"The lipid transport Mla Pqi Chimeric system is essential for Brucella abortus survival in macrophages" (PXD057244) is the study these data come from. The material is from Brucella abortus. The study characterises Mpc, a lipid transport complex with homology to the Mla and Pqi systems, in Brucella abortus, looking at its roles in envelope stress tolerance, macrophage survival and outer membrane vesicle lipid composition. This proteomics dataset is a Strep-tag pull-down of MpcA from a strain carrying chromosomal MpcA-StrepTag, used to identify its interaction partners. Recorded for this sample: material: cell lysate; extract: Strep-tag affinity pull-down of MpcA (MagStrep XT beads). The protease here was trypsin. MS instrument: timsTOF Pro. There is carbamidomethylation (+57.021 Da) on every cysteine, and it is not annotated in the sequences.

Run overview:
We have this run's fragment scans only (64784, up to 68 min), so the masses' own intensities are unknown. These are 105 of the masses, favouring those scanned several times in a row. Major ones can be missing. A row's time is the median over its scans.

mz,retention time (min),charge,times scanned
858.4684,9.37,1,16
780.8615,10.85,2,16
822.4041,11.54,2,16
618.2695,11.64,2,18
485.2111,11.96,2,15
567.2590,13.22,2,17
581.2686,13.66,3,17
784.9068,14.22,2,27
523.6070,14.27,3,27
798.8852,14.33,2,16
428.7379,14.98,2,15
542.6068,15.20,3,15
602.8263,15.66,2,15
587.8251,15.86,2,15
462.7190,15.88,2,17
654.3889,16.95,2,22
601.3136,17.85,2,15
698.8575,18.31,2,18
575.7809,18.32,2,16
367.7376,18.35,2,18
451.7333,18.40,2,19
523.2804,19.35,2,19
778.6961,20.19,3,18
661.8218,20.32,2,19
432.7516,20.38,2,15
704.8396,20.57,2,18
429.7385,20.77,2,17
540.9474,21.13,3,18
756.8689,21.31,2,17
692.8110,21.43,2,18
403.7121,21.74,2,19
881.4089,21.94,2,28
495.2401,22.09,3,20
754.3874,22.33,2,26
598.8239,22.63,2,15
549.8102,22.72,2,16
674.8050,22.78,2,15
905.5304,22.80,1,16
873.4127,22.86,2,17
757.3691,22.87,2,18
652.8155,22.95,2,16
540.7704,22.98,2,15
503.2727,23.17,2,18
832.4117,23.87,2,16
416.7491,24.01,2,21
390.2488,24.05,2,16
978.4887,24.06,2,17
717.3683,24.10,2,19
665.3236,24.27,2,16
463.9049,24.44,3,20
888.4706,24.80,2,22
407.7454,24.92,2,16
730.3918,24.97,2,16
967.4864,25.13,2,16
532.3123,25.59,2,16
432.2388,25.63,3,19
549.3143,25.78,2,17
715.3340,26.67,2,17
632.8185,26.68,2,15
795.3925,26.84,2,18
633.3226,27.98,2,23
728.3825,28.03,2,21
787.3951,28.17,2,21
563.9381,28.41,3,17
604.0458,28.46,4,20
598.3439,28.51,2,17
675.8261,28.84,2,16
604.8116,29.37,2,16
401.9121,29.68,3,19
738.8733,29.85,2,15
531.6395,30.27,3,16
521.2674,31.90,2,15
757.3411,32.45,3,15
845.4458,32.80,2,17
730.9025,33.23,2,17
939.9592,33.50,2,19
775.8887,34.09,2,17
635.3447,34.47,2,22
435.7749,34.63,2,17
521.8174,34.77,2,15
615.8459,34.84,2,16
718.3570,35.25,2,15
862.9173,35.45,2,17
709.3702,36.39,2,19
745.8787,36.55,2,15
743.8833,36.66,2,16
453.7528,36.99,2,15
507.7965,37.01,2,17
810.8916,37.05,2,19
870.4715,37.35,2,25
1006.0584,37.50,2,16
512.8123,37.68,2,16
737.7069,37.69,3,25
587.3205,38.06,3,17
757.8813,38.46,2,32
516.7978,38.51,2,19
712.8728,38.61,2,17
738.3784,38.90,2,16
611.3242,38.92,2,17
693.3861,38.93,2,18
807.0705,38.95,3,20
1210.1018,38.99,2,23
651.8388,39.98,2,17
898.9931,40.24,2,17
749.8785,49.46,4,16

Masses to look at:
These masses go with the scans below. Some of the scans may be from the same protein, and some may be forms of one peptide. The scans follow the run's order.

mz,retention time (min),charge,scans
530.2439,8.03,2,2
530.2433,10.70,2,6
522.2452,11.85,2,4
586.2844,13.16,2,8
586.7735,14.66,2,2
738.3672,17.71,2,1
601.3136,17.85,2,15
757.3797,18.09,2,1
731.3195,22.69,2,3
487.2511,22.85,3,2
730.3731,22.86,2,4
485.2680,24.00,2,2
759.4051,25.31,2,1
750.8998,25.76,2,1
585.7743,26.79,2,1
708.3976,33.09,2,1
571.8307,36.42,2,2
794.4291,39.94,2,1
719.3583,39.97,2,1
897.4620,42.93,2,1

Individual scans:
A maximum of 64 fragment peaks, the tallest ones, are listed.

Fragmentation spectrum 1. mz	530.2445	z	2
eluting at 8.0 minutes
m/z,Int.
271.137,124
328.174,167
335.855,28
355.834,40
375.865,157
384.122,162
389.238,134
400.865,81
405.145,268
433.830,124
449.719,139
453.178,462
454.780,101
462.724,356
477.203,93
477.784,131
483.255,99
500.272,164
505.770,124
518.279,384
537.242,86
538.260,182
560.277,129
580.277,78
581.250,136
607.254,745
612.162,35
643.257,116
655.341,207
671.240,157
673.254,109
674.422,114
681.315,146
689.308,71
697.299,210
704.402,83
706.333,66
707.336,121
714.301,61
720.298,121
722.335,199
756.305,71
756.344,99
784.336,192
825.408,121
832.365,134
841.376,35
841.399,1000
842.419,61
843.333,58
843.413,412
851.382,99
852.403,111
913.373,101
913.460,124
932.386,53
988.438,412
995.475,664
Best hit: AM(+15.99)DAHEIEK
Match confidence: almost certain
Peak assignments:
y5²⁺: 328.174
y3: 389.238
b4: 405.145
y4-H2O: 500.272
y4: 518.279
y5: 655.341
b6: 671.240
b7: 784.336
y7: 841.399
b8: 913.373
y8: 988.438

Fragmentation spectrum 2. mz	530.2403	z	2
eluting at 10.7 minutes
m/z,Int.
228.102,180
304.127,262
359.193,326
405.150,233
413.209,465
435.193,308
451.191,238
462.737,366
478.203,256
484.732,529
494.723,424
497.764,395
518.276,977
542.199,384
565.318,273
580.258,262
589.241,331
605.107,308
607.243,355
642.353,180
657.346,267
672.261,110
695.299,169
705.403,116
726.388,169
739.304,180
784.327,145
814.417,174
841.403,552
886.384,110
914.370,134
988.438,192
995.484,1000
The same precursor as scan 1, but 3 min later. Shared peaks include that scan's b4, b7, y4, y7 and y8.
Best hit: AM(+15.99)DAHEIEK
Match confidence: almost certain
Peak assignments:
b4: 405.150
b5-CH4SO: 478.203
y8²⁺: 494.723
y4: 518.276
b5: 542.199
b6-CH4SO: 607.243
y6: 726.388
b7: 784.327
y7: 841.403
y8: 988.438

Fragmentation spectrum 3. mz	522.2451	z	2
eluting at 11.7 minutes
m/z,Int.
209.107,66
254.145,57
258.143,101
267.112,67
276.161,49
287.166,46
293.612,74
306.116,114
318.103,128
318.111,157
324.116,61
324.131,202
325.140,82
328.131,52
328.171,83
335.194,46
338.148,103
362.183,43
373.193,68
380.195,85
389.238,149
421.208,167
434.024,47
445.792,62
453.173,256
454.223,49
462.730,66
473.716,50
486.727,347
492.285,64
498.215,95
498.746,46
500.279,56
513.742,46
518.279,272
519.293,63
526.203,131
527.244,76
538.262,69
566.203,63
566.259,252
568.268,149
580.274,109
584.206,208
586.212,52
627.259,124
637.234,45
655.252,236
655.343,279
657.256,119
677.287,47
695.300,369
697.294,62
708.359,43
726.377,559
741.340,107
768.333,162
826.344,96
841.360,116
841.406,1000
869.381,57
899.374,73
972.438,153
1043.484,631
Against scan 2, the neutral mass is about 15.99 Da lighter. The peaks in common include that scan's y4, y6 and y7. Moved by the same mass, divided by the ion's charge: that scan's b5 to 526.203, b7 to 768.333, y8 to 972.438, y8²⁺ to 486.727.
Best hit: AMDAHEIEK
Match confidence: almost certain
Peak assignments:
y2-H2O: 258.143
b3: 318.111
int DAH: 324.131
b6²⁺: 328.131
y5²⁺: 328.171
int AHE: 338.148
int HEI-H2O: 362.183
int HEI: 380.195
y3: 389.238
y7²⁺: 421.208
int DAHE: 453.173
y8²⁺: 486.727
a5: 498.215
y4-H2O: 500.279
y4: 518.279
b5: 526.203
a6: 627.259
b6-H2O: 637.234
b6: 655.252
y5: 655.343
y6-H2O: 708.359
y6: 726.377
b7: 768.333
y7: 841.406
y8: 972.438
prec: 1043.484

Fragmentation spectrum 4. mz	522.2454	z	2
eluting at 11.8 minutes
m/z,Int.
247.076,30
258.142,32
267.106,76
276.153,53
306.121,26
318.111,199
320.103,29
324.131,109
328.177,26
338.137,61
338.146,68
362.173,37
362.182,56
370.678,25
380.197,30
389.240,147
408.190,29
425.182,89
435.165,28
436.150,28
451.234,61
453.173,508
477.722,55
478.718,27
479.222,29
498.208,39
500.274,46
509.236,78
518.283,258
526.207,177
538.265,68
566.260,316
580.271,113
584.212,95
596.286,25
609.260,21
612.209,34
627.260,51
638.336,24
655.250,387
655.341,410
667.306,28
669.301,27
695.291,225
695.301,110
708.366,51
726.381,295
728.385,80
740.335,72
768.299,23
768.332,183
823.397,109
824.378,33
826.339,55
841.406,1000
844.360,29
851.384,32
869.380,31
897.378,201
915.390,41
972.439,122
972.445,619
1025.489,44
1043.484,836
The same precursor as scan 3 and at about the same time. The peaks in common include that scan's b7, y3, y4, y5, y5²⁺, y6, y7 and y8.
Best hit: AMDAHEIEK
Match confidence: almost certain
Peak assignments:
int MD: 247.076
y2-H2O: 258.142
y2: 276.153
b3: 318.111
int DAH: 324.131
y5²⁺: 328.177
int AHE: 338.146
y3: 389.240
int DAHE: 453.173
y8-H2O²⁺: 477.722
y4-H2O: 500.274
int HEIE: 509.236
y4: 518.283
b5: 526.207
a6: 627.260
b6: 655.250
y5: 655.341
y6-H2O: 708.366
y6: 726.381
a7: 740.335
b7: 768.332
y7-H2O: 823.397
y7-NH3: 824.378
y7: 841.406
a8: 869.380
b8: 897.378
y8: 972.445
prec: 1043.484

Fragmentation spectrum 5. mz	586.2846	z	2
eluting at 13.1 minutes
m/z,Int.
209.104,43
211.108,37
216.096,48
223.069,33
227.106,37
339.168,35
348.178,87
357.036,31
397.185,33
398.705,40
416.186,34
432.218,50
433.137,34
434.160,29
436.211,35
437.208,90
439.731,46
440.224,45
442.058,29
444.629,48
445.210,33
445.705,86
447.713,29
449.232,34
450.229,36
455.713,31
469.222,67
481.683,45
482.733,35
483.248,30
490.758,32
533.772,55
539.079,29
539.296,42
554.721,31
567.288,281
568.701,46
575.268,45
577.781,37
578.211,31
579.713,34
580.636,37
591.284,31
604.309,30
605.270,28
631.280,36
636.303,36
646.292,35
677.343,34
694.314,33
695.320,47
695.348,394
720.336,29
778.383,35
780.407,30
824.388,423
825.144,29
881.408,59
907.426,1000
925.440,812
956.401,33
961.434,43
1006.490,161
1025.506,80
Best hit: STAHAVQETVE
Match confidence: almost certain
Peak assignments:
int AH: 209.104
b7-H2O²⁺: 339.168
y3: 348.178
b4: 397.185
y8-H2O²⁺: 447.713
y10-H2O²⁺: 533.772
a6: 539.296
b6: 567.288
prec-NH3²⁺: 577.781
y5: 605.270
b7-H2O: 677.343
b7: 695.348
b8: 824.388
b9-H2O: 907.426
b9: 925.440
b10-H2O: 1006.490

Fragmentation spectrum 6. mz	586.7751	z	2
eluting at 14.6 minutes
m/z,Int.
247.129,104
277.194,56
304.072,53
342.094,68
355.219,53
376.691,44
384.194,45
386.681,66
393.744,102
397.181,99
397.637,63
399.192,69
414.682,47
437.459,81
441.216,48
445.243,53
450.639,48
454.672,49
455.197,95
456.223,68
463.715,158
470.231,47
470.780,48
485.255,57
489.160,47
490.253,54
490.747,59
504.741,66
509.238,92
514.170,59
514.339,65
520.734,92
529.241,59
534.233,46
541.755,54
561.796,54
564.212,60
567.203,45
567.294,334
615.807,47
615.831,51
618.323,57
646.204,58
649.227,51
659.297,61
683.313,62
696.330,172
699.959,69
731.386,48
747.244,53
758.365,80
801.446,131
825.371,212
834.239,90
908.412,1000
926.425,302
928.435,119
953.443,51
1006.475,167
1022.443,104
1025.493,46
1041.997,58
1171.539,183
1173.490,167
Relative to scan 5, the neutral mass is about 0.98 Da heavier. The peaks in common include scan 5's b4 and b6. Shifted by that mass: scan 5's b7 to 696.330, b8 to 825.371, b9 to 926.425.
Best hit: STAHAVQ(+0.98)ETVE
Match confidence: almost certain
Peak assignments:
y2: 247.129
b4: 397.181
b9-NH3²⁺: 455.197
b9²⁺: 463.715
b10-NH3²⁺: 504.741
b6: 567.294
b7: 696.330
y7-H2O: 758.365
b8: 825.371
b9-H2O: 908.412
b9: 926.425
b10: 1025.493

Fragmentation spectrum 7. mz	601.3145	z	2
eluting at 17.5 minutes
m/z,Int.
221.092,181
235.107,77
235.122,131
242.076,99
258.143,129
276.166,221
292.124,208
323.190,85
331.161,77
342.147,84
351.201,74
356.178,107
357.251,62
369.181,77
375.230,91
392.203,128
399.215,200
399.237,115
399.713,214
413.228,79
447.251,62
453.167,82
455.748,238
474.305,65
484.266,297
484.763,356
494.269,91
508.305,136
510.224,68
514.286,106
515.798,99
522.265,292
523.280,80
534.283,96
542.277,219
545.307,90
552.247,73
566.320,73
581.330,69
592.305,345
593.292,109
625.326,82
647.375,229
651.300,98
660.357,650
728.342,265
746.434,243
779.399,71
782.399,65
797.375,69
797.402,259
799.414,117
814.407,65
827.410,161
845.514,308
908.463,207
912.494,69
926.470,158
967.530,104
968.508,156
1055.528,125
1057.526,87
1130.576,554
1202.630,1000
Best hit: AYGLHGEVVEK
Match confidence: almost certain
Peak assignments:
int YG: 221.092
b2: 235.107
y2-H2O: 258.143
b3: 292.124
y3: 375.230
y7²⁺: 399.215
y8²⁺: 455.748
y9²⁺: 484.266
y9²⁺ 13C: 484.763
b5: 542.277
prec-H2O²⁺: 592.305
y6: 660.357
b7: 728.342
y7-H2O: 779.399
y7: 797.402
a8: 799.414
b8: 827.410
b9-H2O: 908.463
b9: 926.470
y9: 967.530
b10: 1055.528
y10: 1130.576

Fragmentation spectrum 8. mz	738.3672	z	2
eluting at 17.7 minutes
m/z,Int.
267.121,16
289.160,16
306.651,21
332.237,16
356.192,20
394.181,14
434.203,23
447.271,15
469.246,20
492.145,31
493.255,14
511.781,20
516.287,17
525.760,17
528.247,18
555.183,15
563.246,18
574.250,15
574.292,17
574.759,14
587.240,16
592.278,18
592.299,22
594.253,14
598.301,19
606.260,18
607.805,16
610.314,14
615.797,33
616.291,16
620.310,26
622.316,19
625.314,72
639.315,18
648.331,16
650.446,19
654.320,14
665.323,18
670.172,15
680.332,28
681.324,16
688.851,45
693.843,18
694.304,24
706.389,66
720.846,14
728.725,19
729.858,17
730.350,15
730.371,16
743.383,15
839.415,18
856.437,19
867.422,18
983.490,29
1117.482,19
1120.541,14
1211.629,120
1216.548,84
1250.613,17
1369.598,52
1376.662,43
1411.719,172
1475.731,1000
Best hit: VQQHQM(+15.99)VYDALK
Match confidence: highly likely
Peak assignments:
b3: 356.192
b7²⁺: 434.203
b4: 493.255
y5-NH3: 592.299
y10-H2O²⁺: 615.797
y10-NH3²⁺: 616.291
b11²⁺: 665.323
y11-NH3²⁺: 680.332
prec-NH3²⁺: 729.858
b7: 867.422
y8: 983.490
y9: 1120.541
b10: 1216.548
y11: 1376.662
prec: 1475.731

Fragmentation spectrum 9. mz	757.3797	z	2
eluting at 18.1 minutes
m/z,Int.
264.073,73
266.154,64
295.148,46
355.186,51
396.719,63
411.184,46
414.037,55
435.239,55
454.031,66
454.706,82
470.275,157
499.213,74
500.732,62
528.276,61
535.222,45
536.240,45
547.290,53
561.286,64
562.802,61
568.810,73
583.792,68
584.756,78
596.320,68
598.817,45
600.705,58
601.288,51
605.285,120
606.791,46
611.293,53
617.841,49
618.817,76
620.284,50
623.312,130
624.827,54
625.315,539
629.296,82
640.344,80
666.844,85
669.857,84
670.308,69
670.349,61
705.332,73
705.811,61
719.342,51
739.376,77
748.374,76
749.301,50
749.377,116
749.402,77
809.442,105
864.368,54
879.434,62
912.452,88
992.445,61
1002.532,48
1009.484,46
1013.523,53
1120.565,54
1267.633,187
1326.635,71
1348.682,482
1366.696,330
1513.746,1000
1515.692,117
Against scan 5, the neutral mass is about 342.19 Da heavier. Recurring here: scan 5's y5. Moved by the same mass: that scan's b4 to 739.376 (b7 here), b9 to 1267.633 (b12 here).
Best hit: DVKSTAHAVQETVE
Match confidence: highly likely
Peak assignments:
b11²⁺: 583.792
y5: 605.285
b12-H2O²⁺: 625.315
b7: 739.376
prec-H2O²⁺: 748.374
y8: 912.452
b12: 1267.633
b13-H2O: 1348.682
b13: 1366.696
prec: 1513.746

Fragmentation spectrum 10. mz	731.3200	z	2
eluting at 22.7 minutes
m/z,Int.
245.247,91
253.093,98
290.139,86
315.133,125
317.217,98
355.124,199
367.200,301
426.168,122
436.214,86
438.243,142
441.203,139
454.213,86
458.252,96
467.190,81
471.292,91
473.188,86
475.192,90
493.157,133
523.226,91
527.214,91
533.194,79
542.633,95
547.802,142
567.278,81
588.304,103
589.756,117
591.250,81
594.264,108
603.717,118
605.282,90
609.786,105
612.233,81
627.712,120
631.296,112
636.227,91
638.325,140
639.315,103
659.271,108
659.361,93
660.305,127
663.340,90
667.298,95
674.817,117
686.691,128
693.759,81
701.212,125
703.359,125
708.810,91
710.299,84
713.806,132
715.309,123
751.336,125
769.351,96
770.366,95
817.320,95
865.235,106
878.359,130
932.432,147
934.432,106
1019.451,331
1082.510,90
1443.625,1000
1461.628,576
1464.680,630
Best hit: QEGGASYMAEAYGK
Match confidence: almost certain
Peak assignments:
b3: 315.133
b4-NH3: 355.124
y3: 367.200
b5-NH3: 426.168
y4: 438.243
y5: 567.278
y12-NH3²⁺: 594.264
y6: 638.325
y13²⁺: 667.298
y7-H2O: 751.336
y7: 769.351
b9-NH3: 878.359
y8: 932.432
y9: 1019.451

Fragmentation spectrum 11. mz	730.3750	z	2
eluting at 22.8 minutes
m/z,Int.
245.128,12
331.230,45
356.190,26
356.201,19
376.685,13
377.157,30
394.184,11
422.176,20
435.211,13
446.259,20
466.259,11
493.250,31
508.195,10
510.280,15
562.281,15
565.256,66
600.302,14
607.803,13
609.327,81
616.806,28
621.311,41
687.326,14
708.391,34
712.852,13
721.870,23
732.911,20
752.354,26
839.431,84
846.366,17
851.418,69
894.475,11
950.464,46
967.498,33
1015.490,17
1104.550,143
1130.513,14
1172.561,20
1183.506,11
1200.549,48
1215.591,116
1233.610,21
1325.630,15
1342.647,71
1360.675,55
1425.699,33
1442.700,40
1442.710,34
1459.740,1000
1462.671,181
Against scan 8, this peptide measures about 15.98 Da lighter. The peaks in common include that scan's b3 and b4. Moved by the same mass: scan 8's b7 to 851.418, b10 to 1200.549, y8 to 967.498, y9 to 1104.550, y11 to 1360.675.
Best hit: VQQHQMVYDALK
Match confidence: almost certain
Peak assignments:
y3: 331.230
b3: 356.190
b6²⁺: 376.685
int QQH: 394.184
y4: 446.259
b4: 493.250
b9²⁺: 565.256
y10-H2O²⁺: 607.803
y5: 609.327
y10²⁺: 616.806
b5: 621.311
y6: 708.391
prec-NH3²⁺: 721.870
b6: 752.354
y7: 839.431
b7: 851.418
y8-NH3: 950.464
y8: 967.498
y9: 1104.550
b10-NH3: 1183.506
b10: 1200.549
y10-NH3: 1215.591
y11-H2O: 1342.647
y11: 1360.675
prec: 1459.740

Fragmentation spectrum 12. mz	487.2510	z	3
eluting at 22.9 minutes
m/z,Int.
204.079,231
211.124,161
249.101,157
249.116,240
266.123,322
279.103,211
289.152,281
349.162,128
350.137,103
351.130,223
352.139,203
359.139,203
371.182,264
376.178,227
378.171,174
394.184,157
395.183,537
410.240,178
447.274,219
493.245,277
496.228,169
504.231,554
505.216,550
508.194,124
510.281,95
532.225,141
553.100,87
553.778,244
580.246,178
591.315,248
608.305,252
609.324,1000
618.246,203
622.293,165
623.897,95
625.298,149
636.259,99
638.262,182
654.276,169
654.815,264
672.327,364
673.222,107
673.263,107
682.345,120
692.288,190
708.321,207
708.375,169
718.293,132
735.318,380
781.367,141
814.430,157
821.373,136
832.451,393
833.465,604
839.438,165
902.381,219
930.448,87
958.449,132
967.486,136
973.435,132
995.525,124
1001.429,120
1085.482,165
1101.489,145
Same neutral mass as scan 11, at another charge and at about the same time. Recurring here: that scan's b4, y5, y7 and y8.
Best hit: VQQHQMVYDALK
Match confidence: highly likely
Peak assignments:
int YDA: 350.137
int QQH: 394.184
b4: 493.245
y5-H2O: 591.315
y10-NH3²⁺: 608.305
y5: 609.324
y11-NH3²⁺: 672.327
b6-NH3: 735.318
y7: 839.438
y8: 967.486

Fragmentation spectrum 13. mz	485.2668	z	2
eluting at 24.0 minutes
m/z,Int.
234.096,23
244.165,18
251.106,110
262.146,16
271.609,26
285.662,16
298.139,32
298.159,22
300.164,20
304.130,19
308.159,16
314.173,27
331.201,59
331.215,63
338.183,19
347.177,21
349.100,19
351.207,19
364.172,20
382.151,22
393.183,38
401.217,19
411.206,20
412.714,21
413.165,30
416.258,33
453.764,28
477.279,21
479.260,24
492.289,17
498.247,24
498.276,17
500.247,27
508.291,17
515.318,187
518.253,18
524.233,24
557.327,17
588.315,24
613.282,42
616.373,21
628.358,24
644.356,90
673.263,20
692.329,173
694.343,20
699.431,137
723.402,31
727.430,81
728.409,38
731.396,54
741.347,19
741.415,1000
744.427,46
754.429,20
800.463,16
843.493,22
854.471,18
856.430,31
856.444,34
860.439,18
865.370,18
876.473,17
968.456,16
Best hit: IDPEALSPK
Match confidence: almost certain
Peak assignments:
y2: 244.165
int PEA: 298.139
b3-H2O: 308.159
y3-NH3: 314.173
y3: 331.201
int DPEA: 413.165
y5: 515.318
y6: 644.356
y7-H2O: 723.402
y7: 741.415
y8: 856.444

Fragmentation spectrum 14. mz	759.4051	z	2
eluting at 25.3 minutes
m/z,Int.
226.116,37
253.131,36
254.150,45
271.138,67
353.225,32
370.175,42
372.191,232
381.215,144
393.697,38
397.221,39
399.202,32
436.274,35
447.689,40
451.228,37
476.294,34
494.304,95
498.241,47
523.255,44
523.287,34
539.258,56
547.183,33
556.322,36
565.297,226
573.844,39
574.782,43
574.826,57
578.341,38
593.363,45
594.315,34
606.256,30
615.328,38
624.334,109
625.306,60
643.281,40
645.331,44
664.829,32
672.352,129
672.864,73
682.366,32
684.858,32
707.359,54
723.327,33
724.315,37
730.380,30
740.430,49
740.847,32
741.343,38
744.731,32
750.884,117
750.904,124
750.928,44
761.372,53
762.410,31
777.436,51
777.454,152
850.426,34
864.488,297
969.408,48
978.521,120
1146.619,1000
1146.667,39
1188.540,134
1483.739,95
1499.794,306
Best hit: GVNTPANSPSVIYAK
Match confidence: almost certain
Peak assignments:
b3-H2O: 253.131
b3: 271.138
int PANS: 370.175
b4: 372.191
y3: 381.215
b5-H2O: 451.228
y4: 494.304
b6-NH3: 523.255
y11-NH3²⁺: 565.297
y5: 593.363
y12-H2O²⁺: 615.328
y12²⁺: 624.334
y13-H2O²⁺: 672.352
b8-NH3: 724.315
b8: 741.343
prec-NH3²⁺: 750.884
y7: 777.454
y8: 864.488
y9: 978.521
y11: 1146.619

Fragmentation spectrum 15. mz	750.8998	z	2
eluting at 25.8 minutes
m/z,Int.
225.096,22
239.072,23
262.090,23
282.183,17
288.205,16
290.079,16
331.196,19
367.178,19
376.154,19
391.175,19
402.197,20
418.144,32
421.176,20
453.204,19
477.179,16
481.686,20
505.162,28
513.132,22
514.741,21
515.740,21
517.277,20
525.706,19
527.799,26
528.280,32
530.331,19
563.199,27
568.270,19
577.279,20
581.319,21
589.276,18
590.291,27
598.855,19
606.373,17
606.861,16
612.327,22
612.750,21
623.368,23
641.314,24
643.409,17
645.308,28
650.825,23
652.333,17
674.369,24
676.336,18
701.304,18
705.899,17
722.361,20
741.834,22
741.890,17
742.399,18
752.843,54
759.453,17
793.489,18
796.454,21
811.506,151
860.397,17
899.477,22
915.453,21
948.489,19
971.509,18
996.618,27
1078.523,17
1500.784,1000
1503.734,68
Best hit: CEQSGKPALIEIR
Match confidence: almost certain
Peak assignments:
a2: 262.090
y2: 288.205
b2: 290.079
b3: 418.144
b8-NH3²⁺: 421.176
a4: 477.179
b4: 505.162
y4: 530.331
y5: 643.409
prec-H2O²⁺: 741.890
y7-H2O: 793.489
y7: 811.506
y9: 996.618
prec: 1500.784

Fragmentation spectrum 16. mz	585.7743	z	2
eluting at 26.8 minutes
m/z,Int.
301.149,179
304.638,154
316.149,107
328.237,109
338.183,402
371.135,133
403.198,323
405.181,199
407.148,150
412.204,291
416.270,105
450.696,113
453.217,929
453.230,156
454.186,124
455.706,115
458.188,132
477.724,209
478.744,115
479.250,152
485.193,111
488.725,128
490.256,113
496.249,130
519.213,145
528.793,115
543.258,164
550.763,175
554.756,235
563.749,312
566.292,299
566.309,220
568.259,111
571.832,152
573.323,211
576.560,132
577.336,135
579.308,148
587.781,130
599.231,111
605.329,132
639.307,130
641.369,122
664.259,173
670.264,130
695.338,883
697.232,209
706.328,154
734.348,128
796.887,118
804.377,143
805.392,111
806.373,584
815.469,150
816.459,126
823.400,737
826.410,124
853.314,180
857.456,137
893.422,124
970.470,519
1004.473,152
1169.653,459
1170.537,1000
Best hit: EAFQEIDYR
Match confidence: almost certain
Peak assignments:
y2: 338.183
y6-H2O²⁺: 403.198
int FQE: 405.181
y6²⁺: 412.204
y3: 453.217
y4: 566.292
y5: 695.338
y6-H2O: 805.392
y6-NH3: 806.373
y6: 823.400
y7: 970.470

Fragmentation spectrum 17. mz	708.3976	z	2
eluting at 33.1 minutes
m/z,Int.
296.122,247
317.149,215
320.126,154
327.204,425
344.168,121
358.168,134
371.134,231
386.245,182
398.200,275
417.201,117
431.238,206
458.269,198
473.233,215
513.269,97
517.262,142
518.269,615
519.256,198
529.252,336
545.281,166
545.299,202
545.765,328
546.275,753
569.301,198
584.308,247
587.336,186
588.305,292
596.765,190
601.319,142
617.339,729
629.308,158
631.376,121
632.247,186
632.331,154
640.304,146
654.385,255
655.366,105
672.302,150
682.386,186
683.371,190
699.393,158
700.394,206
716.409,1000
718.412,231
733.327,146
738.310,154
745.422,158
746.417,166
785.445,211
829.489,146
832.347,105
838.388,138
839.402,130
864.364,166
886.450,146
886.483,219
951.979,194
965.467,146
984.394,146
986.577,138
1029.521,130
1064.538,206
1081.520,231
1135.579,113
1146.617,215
Best hit: GIVTDTIVVSGGAAR
Match confidence: highly likely
Peak assignments:
int VTDT: 417.201
y5: 431.238
y6: 518.269
b6-H2O: 569.301
y7: 617.339
b7-H2O: 682.386
prec-H2O²⁺: 699.393
b7: 700.394
y8: 716.409
y9: 829.489
y12: 1146.617

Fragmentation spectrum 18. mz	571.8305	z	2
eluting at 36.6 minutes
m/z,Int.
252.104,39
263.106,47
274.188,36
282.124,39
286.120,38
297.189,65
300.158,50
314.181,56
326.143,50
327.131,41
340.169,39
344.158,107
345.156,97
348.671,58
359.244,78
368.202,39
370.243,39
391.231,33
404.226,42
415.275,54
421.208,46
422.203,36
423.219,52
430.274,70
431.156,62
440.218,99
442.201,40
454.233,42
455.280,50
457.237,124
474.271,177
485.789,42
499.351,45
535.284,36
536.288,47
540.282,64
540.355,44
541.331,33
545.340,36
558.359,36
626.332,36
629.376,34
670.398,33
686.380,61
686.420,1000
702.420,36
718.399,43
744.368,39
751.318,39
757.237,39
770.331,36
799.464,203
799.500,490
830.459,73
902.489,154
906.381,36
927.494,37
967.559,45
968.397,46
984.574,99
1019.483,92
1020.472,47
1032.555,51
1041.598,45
Best hit: TGGQILVDALR
Match confidence: almost certain
Peak assignments:
b4-H2O: 326.143
b4-NH3: 327.131
b4: 344.158
y3: 359.244
b5-NH3: 440.218
y8-H2O²⁺: 455.280
b5: 457.237
y4: 474.271
y6: 686.420
y7: 799.500
y9-NH3: 967.559
y9: 984.574
y10: 1041.598

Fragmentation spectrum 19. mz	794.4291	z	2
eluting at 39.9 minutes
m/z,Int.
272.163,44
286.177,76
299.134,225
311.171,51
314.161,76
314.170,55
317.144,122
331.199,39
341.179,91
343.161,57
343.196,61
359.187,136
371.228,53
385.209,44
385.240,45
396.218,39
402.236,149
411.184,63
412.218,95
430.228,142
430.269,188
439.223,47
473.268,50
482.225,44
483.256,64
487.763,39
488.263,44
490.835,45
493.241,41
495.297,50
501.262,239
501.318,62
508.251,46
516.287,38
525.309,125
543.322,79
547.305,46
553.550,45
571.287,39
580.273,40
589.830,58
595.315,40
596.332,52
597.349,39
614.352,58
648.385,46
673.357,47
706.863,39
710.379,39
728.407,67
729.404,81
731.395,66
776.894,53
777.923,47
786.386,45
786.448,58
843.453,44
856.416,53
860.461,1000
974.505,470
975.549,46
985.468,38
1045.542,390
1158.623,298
Best hit: ISGTALANPDFAALAR
Match confidence: almost certain
Peak assignments:
int TAL: 286.177
int SGTA: 317.144
a4: 331.199
b4-H2O: 341.179
int GTAL: 343.196
b4: 359.187
a5: 402.236
b5-H2O: 412.218
b5: 430.228
y4: 430.269
y9²⁺: 487.763
y9²⁺ 13C: 488.263
y5: 501.318
b6-H2O: 525.309
b6: 543.322
b7-H2O: 596.332
b7: 614.352
y6: 648.385
b8-H2O: 710.379
b8: 728.407
y8: 860.461
y9: 974.505
y10: 1045.542
y11: 1158.623

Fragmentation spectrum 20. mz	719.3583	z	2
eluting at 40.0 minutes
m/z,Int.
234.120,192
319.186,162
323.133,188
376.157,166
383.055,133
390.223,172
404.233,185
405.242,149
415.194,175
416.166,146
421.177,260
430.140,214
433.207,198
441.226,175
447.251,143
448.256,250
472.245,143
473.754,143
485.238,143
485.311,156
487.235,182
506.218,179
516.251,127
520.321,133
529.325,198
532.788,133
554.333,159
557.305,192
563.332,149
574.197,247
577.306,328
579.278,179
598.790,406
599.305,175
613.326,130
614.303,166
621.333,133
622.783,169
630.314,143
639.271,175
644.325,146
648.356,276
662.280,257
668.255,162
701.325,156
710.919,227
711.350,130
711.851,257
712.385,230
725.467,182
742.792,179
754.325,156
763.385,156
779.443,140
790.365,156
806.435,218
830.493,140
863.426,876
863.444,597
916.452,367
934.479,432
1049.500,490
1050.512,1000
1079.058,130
Best hit: AGLFDAGGTMLASAR
Match confidence: almost certain
Peak assignments:
y4: 404.233
int GLFD: 433.207
y11-H2O²⁺: 516.251
y12²⁺: 598.790
b7-H2O: 614.303
y6: 648.356
b9: 790.365
y8: 806.435
y9: 863.444
y10-H2O: 916.452
y10: 934.479
y11: 1049.500

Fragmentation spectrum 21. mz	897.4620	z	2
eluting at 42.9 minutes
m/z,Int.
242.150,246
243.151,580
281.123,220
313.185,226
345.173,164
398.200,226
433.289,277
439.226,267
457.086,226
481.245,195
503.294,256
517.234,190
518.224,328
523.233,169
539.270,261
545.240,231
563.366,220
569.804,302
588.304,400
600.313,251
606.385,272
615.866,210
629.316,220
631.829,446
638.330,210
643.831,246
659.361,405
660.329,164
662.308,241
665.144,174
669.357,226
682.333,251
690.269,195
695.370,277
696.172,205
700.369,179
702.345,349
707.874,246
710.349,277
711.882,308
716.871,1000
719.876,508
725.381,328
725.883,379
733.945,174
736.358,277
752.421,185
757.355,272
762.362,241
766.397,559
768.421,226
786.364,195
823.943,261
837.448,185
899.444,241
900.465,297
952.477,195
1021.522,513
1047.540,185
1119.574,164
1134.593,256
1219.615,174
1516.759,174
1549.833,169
Best hit: unknown

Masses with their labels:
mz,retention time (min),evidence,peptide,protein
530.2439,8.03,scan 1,AM(+15.99)DAHEIEK,BolA-related protein (Q57DR9)
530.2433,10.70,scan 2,AM(+15.99)DAHEIEK,BolA-related protein (Q57DR9)
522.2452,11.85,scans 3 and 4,AMDAHEIEK,BolA-related protein (Q57DR9)
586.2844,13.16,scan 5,STAHAVQETVE,Entericidin EcnAB (Q57CI2)
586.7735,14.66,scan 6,STAHAVQ(+0.98)ETVE,Entericidin EcnAB (Q57CI2)
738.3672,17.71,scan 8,VQQHQM(+15.99)VYDALK,BolA-related protein (Q57DR9)
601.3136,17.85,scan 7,AYGLHGEVVEK,"Hypothetical acetolactate synthase, large subunit (Q579G2)"
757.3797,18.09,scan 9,DVKSTAHAVQETVE,Entericidin EcnAB (Q57CI2)
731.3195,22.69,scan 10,QEGGASYMAEAYGK,"Hypothetical acetolactate synthase, large subunit (Q579G2)"
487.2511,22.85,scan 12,VQQHQMVYDALK,BolA-related protein (Q57DR9)
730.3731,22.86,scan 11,VQQHQMVYDALK,BolA-related protein (Q57DR9)
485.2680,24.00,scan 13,IDPEALSPK,"Hypothetical acetolactate synthase, large subunit (Q579G2)"
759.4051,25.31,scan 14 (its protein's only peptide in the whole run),GVNTPANSPSVIYAK,Proline-rich extensin (Q57E27) (rests on one peptide)
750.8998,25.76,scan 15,CEQSGKPALIEIR,"Hypothetical acetolactate synthase, large subunit (Q579G2)"
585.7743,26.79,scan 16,EAFQEIDYR,"Hypothetical acetolactate synthase, large subunit (Q579G2)"
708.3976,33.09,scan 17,GIVTDTIVVSGGAAR,Ribitol kinase (Q576Y6)
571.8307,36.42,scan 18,TGGQILVDALR,"Hypothetical acetolactate synthase, large subunit (Q579G2)"
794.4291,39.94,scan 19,ISGTALANPDFAALAR,"Hypothetical acetolactate synthase, large subunit (Q579G2)"
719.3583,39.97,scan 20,AGLFDAGGTMLASAR,Ribitol kinase (Q576Y6)
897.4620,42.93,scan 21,no label,-

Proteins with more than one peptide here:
- Scans 1, 2, 3, 4, 8, 11 and 12: 2 peptides of BolA-related protein (BruAb1_0849, Q57DR9). These scans cover residues 2-10 and 48-59 of its 77 residues.
- Scans 5, 6 and 9: 2 peptides of Entericidin EcnAB (BruAb1_1317, Q57CI2). These scans cover residues 68-81 of its 81 residues.
- Scans 7, 10, 13, 15, 16, 18 and 19: 7 peptides of Hypothetical acetolactate synthase, large subunit (BruAb2_0288, Q579G2). These scans cover residues 9-19, 55-68, 116-124, 488-514 and 525-546 of its 561 residues.
- Scans 17 and 20: 2 peptides of Ribitol kinase (BruAb2_0911, Q576Y6). These scans cover residues 17-31 and 433-447 of its 534 residues.